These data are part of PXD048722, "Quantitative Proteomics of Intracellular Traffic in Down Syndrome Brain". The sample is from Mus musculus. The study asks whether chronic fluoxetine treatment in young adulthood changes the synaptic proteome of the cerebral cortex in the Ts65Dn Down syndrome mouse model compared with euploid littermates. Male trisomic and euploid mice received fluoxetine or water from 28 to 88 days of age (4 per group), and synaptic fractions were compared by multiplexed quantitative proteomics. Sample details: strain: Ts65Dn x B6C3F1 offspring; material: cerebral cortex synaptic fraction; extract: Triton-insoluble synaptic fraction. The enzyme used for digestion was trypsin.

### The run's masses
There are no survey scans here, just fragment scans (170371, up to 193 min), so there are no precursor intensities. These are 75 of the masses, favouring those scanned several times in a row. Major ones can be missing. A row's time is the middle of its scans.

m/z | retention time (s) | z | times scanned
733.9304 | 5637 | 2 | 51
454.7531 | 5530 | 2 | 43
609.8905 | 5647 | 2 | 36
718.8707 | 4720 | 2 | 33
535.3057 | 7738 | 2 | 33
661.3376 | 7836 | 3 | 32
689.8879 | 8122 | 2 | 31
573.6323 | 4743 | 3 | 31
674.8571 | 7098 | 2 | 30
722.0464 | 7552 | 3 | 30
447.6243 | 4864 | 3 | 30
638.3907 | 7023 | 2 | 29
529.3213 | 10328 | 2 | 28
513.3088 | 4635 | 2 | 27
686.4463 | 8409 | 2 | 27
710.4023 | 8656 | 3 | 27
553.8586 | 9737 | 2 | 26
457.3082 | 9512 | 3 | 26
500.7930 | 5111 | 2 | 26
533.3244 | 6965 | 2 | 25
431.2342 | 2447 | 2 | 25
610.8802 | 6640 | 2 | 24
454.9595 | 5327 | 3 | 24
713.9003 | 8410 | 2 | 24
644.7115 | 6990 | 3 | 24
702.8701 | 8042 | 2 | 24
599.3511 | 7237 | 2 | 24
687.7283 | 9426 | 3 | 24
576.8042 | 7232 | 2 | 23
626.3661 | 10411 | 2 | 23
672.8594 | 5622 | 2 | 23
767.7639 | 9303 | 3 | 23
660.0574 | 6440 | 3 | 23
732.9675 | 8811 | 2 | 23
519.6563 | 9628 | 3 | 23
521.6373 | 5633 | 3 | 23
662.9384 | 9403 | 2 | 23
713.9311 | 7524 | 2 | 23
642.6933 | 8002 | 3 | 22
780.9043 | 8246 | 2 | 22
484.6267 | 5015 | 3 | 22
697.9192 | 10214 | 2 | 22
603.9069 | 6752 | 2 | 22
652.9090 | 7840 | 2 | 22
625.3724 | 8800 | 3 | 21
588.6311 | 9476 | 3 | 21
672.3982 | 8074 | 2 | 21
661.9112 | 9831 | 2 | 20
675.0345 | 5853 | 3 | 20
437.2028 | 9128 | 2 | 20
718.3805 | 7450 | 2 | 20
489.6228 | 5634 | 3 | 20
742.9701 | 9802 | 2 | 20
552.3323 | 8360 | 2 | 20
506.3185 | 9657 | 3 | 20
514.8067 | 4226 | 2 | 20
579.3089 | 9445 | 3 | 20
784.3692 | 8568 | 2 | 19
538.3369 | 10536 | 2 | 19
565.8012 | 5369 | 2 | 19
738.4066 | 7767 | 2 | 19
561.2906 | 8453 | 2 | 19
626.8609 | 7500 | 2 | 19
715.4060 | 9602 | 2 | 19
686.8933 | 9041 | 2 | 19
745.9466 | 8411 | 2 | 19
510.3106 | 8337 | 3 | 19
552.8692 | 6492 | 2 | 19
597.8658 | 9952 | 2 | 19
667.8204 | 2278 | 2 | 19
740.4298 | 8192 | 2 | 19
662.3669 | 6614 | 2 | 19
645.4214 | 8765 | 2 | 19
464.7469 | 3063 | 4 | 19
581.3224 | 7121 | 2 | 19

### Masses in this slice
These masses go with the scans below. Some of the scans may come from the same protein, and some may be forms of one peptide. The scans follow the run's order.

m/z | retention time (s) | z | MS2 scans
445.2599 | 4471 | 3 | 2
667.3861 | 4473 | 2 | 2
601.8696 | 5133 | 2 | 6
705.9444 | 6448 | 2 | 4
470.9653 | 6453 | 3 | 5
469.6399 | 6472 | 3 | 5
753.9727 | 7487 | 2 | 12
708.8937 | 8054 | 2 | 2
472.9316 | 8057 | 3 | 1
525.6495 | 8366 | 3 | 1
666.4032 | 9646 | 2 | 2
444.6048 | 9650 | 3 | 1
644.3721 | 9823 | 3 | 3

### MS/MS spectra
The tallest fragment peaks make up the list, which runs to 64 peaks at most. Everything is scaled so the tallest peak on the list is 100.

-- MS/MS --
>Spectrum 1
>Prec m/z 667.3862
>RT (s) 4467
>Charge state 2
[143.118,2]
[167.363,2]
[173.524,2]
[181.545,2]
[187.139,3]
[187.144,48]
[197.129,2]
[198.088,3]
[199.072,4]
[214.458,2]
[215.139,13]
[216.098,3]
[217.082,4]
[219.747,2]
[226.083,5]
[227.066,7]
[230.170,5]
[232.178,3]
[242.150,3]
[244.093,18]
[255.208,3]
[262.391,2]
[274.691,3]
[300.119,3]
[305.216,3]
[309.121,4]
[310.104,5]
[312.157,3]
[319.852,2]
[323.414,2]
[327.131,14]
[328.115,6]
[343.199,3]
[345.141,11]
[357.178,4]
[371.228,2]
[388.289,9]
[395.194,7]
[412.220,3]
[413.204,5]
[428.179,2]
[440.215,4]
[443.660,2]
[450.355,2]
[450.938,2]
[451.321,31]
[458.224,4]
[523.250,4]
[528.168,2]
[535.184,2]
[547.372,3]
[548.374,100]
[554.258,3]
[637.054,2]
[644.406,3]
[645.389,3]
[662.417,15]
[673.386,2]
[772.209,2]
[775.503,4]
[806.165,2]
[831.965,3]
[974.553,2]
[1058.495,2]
Peptide call: TIQDTLNPK(tmtpro) (almost certain, 98%)
Source protein: Intersectin-1 (Itsn1, Q9Z0R4) (or a close relative)
Ions assigned:
a2 187.144
b2-H2O 197.129
internal DT-H2O 199.072
b2 215.139
internal QD-CO 216.098
internal DT 217.082
internal IQ 242.150
internal QD 244.093
whole tag 305.216
internal QDT-H2O 327.131
b3 343.199
internal QDT 345.141
internal IQD 357.178
b4-H2O 440.215
y1 451.321
b4 458.224
y2 548.374
y3-H2O 644.406
y3-NH3 645.389
y3 662.417
y4 775.503
y6-NH3 974.553

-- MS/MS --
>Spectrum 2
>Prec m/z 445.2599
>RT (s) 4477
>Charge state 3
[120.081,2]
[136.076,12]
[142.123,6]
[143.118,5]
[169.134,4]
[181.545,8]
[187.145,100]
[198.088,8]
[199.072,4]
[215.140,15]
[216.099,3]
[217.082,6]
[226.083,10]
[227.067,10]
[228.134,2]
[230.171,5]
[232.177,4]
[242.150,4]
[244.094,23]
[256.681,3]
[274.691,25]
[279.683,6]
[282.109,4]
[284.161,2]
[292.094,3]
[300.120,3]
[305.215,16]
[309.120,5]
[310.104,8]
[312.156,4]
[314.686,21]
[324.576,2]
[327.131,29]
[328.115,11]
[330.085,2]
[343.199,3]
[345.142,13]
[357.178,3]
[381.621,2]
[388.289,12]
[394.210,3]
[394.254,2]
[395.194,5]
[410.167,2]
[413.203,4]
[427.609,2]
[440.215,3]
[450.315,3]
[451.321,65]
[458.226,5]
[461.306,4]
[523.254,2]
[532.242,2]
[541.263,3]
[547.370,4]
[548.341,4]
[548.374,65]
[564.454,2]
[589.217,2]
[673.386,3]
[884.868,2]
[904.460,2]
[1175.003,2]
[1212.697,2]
The same neutral mass as scan 1, in a different charge state and at about the same time. Recurring here: scan 1's b2, b3, b4, y1 and y2.
Peptide call: TIQDTLNPK(tmtpro) (highly likely, 95%)
Source protein: Intersectin-1 (Itsn1, Q9Z0R4) (or a close relative)
Ions assigned:
a2 187.145
internal DT-H2O 199.072
b2 215.140
internal QD-CO 216.099
internal DT 217.082
internal LN 228.134
internal IQ 242.150
internal QD 244.094
y2 2+ 274.691
whole tag 305.215
internal QDT-H2O 327.131
b3 343.199
internal QDT 345.142
internal IQD 357.178
b4-H2O 440.215
y1 451.321
b4 458.226
b5-H2O 541.263
y2 548.374

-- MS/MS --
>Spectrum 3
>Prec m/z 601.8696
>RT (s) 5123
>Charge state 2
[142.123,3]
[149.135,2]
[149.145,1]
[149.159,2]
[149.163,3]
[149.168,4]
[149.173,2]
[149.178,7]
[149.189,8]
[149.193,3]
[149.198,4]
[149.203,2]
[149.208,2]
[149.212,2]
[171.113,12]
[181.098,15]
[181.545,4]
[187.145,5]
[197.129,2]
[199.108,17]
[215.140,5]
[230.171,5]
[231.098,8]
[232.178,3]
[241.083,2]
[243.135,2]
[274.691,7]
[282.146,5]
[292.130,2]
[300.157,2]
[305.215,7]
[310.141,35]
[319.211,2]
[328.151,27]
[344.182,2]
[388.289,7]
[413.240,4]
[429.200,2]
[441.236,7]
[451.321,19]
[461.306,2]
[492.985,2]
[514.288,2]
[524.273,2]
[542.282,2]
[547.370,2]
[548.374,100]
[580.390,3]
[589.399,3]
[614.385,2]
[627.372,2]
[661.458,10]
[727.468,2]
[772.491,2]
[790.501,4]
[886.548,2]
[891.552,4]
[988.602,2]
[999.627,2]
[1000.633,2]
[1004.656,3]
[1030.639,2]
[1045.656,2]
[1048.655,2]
Peptide call: ITPTELPK(tmtpro) (almost certain, 99%)
Source protein: Intersectin-1 (Itsn1, Q9Z0R4)
Ions assigned:
a2 187.145
b2-H2O 197.129
b2 215.140
internal TPT-H2O 282.146
internal TPT 300.157
whole tag 305.215
internal PTE-H2O 310.141
internal PTE 328.151
internal TEL 344.182
b4 413.240
internal TPTE 429.200
internal PTEL 441.236
y1 451.321
a5 514.288
b5-H2O 524.273
b5 542.282
y2 548.374
y3 661.458
y4-H2O 772.491
y4 790.501
y5 891.552
y6 988.602

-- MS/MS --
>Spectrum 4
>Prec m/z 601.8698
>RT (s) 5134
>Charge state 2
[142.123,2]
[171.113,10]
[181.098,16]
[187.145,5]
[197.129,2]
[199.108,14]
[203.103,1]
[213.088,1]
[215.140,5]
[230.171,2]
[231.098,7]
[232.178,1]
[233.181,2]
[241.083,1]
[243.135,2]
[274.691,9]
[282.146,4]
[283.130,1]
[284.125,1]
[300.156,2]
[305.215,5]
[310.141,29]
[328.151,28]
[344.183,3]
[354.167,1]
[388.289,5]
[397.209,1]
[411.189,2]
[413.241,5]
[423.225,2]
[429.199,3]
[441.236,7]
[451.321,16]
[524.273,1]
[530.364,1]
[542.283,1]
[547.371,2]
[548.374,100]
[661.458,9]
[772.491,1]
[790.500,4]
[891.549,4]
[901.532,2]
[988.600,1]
Same precursor as scan 3 and at about the same time. Shared peaks include that scan's b4, b5, y1, y2, y3, y4, y5 and y6.
Peptide call: ITPTELPK(tmtpro) (almost certain, 99%)
Source protein: Intersectin-1 (Itsn1, Q9Z0R4)
Ions assigned:
internal TP-CO 171.113
internal TP-H2O 181.098
a2 187.145
b2-H2O 197.129
internal TP 199.108
internal TE-CO 203.103
internal TE-H2O 213.088
b2 215.140
internal TE 231.098
internal EL 243.135
internal TPT-H2O 282.146
internal TPT 300.156
whole tag 305.215
internal PTE-H2O 310.141
internal PTE 328.151
internal TEL 344.183
b4 413.241
internal TPTE 429.199
internal PTEL 441.236
y1 451.321
b5-H2O 524.273
y2-H2O 530.364
b5 542.283
y2 548.374
y3 661.458
y4-H2O 772.491
y4 790.500
y5 891.549
y6 988.600

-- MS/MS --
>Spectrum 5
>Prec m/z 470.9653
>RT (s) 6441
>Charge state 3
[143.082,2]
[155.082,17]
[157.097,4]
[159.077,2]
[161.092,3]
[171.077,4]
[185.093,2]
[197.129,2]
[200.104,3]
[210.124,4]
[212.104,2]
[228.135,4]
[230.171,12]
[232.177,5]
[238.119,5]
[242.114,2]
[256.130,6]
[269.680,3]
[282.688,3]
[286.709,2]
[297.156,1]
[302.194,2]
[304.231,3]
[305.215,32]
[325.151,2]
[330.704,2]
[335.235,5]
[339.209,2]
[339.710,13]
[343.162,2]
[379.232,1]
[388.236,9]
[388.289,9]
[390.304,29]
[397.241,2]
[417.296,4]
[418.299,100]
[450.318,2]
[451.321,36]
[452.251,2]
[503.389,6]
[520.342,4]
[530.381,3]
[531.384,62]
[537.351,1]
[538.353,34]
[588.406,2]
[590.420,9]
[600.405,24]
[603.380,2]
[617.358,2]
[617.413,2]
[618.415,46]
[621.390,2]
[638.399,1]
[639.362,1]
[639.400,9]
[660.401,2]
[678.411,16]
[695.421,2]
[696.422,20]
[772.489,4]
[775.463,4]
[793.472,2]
Peptide call: (tmtpro)-LLSPGTSK(tmtpro) (almost certain, 99%)
Source protein: Intersectin-1 (Itsn1, Q9Z0R4)
Ions assigned:
internal PG 155.082
internal SP-CO 157.097
internal GT 159.077
internal SP 185.093
internal PGT-H2O 238.119
internal SPG 242.114
internal PGT 256.130
y2 2+ 269.680
whole tag 305.215
y4-H2O 2+ 339.710
internal SPGT 343.162
y5-H2O 2+ 388.236
a1 390.304
y5 2+ 397.241
b1 418.299
y1 451.321
a2 503.389
y2-H2O 520.342
b2 531.384
y2 538.353
a3 590.420
b3-H2O 600.405
b3 618.415
y3-H2O 621.390
y3 639.400
y4-H2O 678.411
y4 696.422
b5 772.489
y5-H2O 775.463
y5 793.472

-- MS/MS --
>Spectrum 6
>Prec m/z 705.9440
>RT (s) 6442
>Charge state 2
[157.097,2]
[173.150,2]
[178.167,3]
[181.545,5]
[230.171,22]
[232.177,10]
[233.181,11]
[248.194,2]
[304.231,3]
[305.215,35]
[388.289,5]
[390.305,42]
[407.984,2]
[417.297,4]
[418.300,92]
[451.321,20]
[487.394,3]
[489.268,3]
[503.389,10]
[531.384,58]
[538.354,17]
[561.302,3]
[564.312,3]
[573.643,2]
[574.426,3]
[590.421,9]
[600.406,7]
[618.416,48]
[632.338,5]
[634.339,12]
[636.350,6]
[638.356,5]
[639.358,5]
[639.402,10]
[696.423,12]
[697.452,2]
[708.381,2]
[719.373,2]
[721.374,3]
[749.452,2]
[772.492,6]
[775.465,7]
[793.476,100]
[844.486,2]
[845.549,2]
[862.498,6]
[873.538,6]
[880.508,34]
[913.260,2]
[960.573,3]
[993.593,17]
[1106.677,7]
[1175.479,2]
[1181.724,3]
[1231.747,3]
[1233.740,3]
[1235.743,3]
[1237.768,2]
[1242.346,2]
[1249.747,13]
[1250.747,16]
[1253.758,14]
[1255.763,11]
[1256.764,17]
Same neutral mass as scan 5, in a different charge state and at about the same time. Recurring here: that scan's b2, b3, b5, y1, y2, y3, y4 and y5.
Peptide call: (tmtpro)-LLSPGTSK(tmtpro) (almost certain, 99%)
Source protein: Intersectin-1 (Itsn1, Q9Z0R4)
Ions assigned:
whole tag 305.215
a1 390.305
b1 418.300
y1 451.321
a2 503.389
b2 531.384
y2 538.354
a3 590.421
b3-H2O 600.406
b3 618.416
y3 639.402
y4 696.423
b4-H2O 697.452
b5 772.492
y5-H2O 775.465
y5 793.476
a6 845.549
y6-H2O 862.498
b6 873.538
y6 880.508
b7 960.573
y7 993.593

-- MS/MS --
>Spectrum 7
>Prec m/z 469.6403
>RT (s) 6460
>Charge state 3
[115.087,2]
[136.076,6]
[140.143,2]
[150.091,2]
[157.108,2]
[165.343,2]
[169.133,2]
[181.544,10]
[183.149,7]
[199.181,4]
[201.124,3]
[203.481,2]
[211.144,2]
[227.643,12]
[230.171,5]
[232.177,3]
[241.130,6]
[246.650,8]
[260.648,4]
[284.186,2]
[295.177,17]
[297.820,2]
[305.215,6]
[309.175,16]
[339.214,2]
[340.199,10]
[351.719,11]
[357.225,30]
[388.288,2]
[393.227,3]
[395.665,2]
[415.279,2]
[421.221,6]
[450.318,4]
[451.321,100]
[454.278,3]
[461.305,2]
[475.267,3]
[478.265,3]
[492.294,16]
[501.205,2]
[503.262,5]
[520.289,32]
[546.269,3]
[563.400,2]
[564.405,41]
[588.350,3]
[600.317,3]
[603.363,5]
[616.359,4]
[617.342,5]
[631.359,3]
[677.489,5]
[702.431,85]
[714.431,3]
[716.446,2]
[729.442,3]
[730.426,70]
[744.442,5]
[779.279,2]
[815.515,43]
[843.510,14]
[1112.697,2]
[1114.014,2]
Peptide call: VTRYPLIIK(tmtpro) (almost certain, 99%)
Source protein: Intersectin-1 (Itsn1, Q9Z0R4)
Ions assigned:
imm. Y 136.076
internal PL-CO 183.149
b2 201.124
internal PL 211.144
b4 2+ 260.648
whole tag 305.215
b5 2+ 309.175
b3-H2O 339.214
b3-NH3 340.199
b3 357.225
internal TRY 421.221
y1 451.321
a4 492.294
b4-NH3 503.262
b4 520.289
y2 564.405
b5-NH3 600.317
b5 617.342
y3 677.489
a6 702.431
b6 730.426
a7 815.515
b7 843.510

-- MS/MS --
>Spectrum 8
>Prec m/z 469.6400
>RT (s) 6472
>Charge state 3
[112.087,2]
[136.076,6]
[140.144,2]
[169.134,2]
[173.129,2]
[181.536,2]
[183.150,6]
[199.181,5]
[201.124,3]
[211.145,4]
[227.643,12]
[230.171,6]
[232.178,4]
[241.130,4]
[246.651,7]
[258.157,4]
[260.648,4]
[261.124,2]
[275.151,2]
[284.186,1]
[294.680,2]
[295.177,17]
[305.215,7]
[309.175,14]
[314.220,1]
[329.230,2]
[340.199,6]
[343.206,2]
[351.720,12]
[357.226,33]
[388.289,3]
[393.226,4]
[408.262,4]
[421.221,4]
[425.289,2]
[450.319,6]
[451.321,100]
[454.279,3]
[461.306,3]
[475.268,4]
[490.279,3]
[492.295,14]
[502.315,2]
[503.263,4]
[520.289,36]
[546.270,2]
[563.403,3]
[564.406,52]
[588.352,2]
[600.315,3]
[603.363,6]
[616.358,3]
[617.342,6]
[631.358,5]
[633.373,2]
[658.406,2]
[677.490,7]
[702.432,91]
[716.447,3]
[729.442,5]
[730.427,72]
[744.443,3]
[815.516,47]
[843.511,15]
The same precursor as scan 7 and at about the same time. Recurring here: scan 7's b4 2+, b5, b5 2+, b6, b7, y1, y2 and y3.
Peptide call: VTRYPLIIK(tmtpro) (almost certain, 99%)
Source protein: Intersectin-1 (Itsn1, Q9Z0R4)
Ions assigned:
imm. R-NH3 112.087
imm. Y 136.076
a2 173.129
internal PL-CO 183.150
b2 201.124
internal PL 211.145
internal TR 258.157
b4 2+ 260.648
internal YP 261.124
whole tag 305.215
b5 2+ 309.175
a3 329.230
b3-NH3 340.199
b3 357.226
internal TRY 421.221
y1 451.321
a4 492.295
b4-NH3 503.263
b4 520.289
y2 564.406
b5-NH3 600.315
b5 617.342
y3 677.490
a6 702.432
b6 730.427
a7 815.516
b7 843.511

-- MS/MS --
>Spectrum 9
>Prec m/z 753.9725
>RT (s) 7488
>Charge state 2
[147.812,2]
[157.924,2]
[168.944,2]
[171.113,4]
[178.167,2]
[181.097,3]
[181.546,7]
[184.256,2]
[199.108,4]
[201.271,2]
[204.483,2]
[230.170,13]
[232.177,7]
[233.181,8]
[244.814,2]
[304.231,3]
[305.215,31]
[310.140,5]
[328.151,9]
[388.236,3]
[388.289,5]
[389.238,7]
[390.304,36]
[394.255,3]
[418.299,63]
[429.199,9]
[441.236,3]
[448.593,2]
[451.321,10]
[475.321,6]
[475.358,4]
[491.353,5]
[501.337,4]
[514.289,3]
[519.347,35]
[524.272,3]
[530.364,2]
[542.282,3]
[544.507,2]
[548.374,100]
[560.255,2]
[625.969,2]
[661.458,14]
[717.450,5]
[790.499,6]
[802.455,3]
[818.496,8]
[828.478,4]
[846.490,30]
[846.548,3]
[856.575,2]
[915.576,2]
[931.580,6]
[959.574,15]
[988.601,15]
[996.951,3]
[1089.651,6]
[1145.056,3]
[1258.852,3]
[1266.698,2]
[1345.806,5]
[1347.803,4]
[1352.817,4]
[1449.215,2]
Relative to scan 4, the neutral mass is about 304.21 Da heavier. Recurring here: scan 4's y1, y2, y3, y4 and y6. Shifted by that mass: scan 4's b2 to 519.347, b4 to 717.450, b5 to 846.490.
Peptide call: (tmtpro)-ITPTELPK(tmtpro) (almost certain, 99%)
Source protein: Intersectin-1 (Itsn1, Q9Z0R4)
Ions assigned:
internal TP-CO 171.113
internal TP-H2O 181.097
internal TP 199.108
whole tag 305.215
internal PTE-H2O 310.140
internal PTE 328.151
a1 390.304
b1 418.299
internal TPTE 429.199
internal PTEL 441.236
y1 451.321
a2 491.353
b2-H2O 501.337
b2 519.347
y2-H2O 530.364
y2 548.374
y3 661.458
b4 717.450
y4 790.499
a5 818.496
b5-H2O 828.478
b5 846.490
a6 931.580
b6 959.574
y6 988.601
y7 1089.651

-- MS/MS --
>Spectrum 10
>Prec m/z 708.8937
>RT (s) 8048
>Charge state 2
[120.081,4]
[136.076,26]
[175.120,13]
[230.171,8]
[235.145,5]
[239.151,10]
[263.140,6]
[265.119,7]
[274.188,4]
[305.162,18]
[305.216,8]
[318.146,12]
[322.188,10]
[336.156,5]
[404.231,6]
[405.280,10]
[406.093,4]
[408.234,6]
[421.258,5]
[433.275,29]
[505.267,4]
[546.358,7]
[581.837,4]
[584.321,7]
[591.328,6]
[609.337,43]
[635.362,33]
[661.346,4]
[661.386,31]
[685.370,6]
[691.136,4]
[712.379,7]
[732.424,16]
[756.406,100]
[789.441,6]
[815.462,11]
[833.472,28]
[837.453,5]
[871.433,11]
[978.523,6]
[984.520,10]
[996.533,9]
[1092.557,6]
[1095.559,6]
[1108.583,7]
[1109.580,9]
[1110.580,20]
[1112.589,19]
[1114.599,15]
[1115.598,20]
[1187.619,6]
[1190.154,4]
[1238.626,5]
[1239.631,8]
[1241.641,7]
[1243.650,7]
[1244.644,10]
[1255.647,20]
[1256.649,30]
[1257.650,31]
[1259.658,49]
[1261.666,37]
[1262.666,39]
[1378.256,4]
Peptide call: (tmtpro)-QIDATYVRF (almost certain, 99%)
Source protein: Protein phosphatase 1 regulatory subunit 7 (Ppp1r7, Q3UM45)
Ions assigned:
imm. F 120.081
imm. Y 136.076
y2-NH3 305.162
whole tag 305.216
internal ATY-H2O 318.146
y2 322.188
internal ATY 336.156
y3-NH3 404.231
a1 405.280
y3 421.258
b1 433.275
b2 546.358
y4 584.321
b3 661.386
y5 685.370
b4 732.424
y6 756.406
b5-H2O 815.462
b5 833.472
y7 871.433
b6-H2O 978.523
y8 984.520
b6 996.533

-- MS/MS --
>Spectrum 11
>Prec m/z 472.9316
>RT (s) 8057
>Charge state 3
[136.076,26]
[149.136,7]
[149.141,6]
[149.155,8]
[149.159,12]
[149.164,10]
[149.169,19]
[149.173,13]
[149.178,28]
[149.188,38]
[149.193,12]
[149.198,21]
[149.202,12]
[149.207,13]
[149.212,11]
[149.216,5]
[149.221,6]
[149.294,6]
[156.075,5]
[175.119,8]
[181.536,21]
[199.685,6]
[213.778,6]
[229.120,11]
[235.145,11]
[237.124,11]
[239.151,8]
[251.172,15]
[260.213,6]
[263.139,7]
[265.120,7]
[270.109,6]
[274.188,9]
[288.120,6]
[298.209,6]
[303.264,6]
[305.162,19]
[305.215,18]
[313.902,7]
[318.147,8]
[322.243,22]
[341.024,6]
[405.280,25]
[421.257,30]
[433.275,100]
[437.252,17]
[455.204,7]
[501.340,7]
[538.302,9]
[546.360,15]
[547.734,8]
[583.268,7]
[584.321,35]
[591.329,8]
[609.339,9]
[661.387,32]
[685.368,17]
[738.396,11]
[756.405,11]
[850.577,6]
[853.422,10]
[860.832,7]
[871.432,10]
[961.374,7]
The same neutral mass as scan 10, in a different charge state and at about the same time. The peaks in common include scan 10's b1, b2, b3, y3, y4, y5, y6 and y7.
Peptide call: (tmtpro)-QIDATYVRF (almost certain, 99%)
Source protein: Protein phosphatase 1 regulatory subunit 7 (Ppp1r7, Q3UM45)
Ions assigned:
imm. Y 136.076
internal DAT-H2O 270.109
internal DAT 288.120
y2-NH3 305.162
whole tag 305.215
a1 405.280
y3 421.257
b1 433.275
b2 546.360
y4 584.321
b3 661.387
y5 685.368
y6-H2O 738.396
y6 756.405
y7-H2O 853.422
y7 871.432

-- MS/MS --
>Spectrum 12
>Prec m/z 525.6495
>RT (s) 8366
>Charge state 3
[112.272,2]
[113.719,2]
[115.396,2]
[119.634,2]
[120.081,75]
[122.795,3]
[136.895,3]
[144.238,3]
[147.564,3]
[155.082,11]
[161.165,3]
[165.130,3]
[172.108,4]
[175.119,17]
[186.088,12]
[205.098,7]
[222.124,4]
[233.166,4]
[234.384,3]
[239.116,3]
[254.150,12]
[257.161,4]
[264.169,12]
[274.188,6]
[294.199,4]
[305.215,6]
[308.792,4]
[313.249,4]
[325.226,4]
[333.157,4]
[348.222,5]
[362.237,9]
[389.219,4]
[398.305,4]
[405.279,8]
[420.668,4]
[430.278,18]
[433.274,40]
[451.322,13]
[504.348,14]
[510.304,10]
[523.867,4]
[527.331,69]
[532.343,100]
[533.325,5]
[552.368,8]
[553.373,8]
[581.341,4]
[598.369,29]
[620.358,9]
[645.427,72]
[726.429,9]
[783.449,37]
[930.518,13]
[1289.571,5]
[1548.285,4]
Peptide call: (tmtpro)-GAVLFGQAPGVVR (almost certain, 99%)
Source protein: Heat shock 70 kDa protein 12B (Hspa12b, Q9CZJ2)
Ions assigned:
imm. F 120.081
internal PG 155.082
y1 175.119
internal GQ 186.088
internal FG 205.098
internal PGV 254.150
y2-NH3 257.161
y5 2+ 264.169
y2 274.188
whole tag 305.215
internal FGQ 333.157
b1 362.237
a2 405.279
y4 430.278
b2 433.274
a3 504.348
y5-NH3 510.304
y5 527.331
b3 532.343
y6-NH3 581.341
y6 598.369
b4 645.427
y7 726.429
y8 783.449
y9 930.518

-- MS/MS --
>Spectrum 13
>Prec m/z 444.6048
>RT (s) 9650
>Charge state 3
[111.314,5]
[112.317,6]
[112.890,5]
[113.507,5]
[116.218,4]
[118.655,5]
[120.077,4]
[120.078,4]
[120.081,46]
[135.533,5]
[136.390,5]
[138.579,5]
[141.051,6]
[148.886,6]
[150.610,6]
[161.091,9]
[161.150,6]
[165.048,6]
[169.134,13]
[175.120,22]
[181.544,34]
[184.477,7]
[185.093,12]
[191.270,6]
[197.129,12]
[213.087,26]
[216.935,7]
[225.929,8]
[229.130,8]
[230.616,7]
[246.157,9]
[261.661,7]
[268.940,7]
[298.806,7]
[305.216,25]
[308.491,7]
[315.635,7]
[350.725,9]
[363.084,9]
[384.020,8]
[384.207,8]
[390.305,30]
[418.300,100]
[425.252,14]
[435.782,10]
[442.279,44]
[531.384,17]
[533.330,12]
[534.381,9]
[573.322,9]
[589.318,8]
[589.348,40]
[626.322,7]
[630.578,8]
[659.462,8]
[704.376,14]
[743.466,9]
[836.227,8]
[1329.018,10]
Peptide call: (tmtpro)-LIPDFPVAR (almost certain, 99%)
Source protein: ATPase WRNIP1 (Wrnip1, Q91XU0)
Ions assigned:
imm. F 120.081
internal PV-CO 169.134
y1 175.120
internal PD-CO 185.093
internal PV 197.129
internal PD 213.087
y2-NH3 229.130
y2 246.157
whole tag 305.216
a1 390.305
b1 418.300
y4-NH3 425.252
y4 442.279
b2 531.384
y5 589.348
y6 704.376
b4 743.466

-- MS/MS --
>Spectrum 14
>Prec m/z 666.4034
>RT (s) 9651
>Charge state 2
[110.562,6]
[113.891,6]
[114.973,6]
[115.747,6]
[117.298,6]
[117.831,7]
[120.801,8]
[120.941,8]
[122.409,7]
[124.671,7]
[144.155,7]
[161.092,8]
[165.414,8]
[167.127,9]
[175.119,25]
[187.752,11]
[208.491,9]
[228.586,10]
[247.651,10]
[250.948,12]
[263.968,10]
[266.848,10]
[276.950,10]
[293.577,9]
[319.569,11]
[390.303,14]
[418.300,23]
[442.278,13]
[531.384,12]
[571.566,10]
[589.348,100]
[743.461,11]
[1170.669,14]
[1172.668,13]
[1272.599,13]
Same neutral mass as scan 13, at another charge and at about the same time. Recurring here: that scan's b1, b2, b4, y1, y4 and y5.
Peptide call: (tmtpro)-LIPDFPVAR (almost certain, 98%)
Source protein: ATPase WRNIP1 (Wrnip1, Q91XU0)
Ions assigned:
y1 175.119
a1 390.303
b1 418.300
y4 442.278
b2 531.384
y5 589.348
b4 743.461

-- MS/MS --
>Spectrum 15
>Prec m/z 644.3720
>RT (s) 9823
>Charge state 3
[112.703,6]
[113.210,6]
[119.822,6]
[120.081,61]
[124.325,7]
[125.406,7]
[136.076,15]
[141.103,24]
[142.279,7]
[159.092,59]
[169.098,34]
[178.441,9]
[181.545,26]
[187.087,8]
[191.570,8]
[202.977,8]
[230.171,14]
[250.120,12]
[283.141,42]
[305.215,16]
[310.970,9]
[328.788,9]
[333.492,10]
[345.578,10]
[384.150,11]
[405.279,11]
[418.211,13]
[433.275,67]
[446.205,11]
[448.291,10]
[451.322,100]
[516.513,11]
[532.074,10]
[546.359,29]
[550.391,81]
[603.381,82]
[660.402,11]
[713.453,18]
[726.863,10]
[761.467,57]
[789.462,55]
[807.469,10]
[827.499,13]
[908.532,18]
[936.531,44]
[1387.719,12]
Peptide call: (tmtpro)-QIGWFPANYVK(tmtpro) (almost certain, 99%)
Source protein: Intersectin-1 (Itsn1, Q9Z0R4)
Ions assigned:
imm. F 120.081
imm. Y 136.076
internal PA-CO 141.103
imm. W 159.092
internal PA 169.098
internal PAN 283.141
whole tag 305.215
a1 405.279
b1 433.275
internal PANY 446.205
y1 451.322
b2 546.359
y2 550.391
b3 603.381
y3 713.453
a4 761.467
b4 789.462
y4 827.499
a5 908.532
b5 936.531

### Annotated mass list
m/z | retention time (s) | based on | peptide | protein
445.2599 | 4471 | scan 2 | TIQDTLNPK(tmtpro) | Itsn1 (or a close relative)
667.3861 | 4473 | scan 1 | TIQDTLNPK(tmtpro) | Itsn1 (or a close relative)
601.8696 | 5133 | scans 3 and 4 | ITPTELPK(tmtpro) | Itsn1
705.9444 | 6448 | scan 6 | (tmtpro)-LLSPGTSK(tmtpro) | Itsn1
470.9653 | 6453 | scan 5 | (tmtpro)-LLSPGTSK(tmtpro) | Itsn1
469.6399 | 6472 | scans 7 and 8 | VTRYPLIIK(tmtpro) | Itsn1
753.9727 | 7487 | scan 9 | (tmtpro)-ITPTELPK(tmtpro) | Itsn1
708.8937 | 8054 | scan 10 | (tmtpro)-QIDATYVRF | Ppp1r7
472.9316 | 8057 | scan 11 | (tmtpro)-QIDATYVRF | Ppp1r7
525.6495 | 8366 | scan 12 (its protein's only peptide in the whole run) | (tmtpro)-GAVLFGQAPGVVR | Hspa12b (rests on one peptide)
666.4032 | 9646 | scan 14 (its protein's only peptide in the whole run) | (tmtpro)-LIPDFPVAR | Wrnip1 (rests on one peptide)
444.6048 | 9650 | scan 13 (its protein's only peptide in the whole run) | (tmtpro)-LIPDFPVAR | Wrnip1 (rests on one peptide)
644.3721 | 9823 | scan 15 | (tmtpro)-QIGWFPANYVK(tmtpro) | Itsn1

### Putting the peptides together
- Scans 1, 2, 3, 4, 5, 6, 7, 8, 9 and 15: 5 peptides of Intersectin-1 (Itsn1, Q9Z0R4). These scans cover residues 1117-1143, 1375-1383 and 1627-1635 of its 1714 residues. 1 of the peptides could also come from a close relative.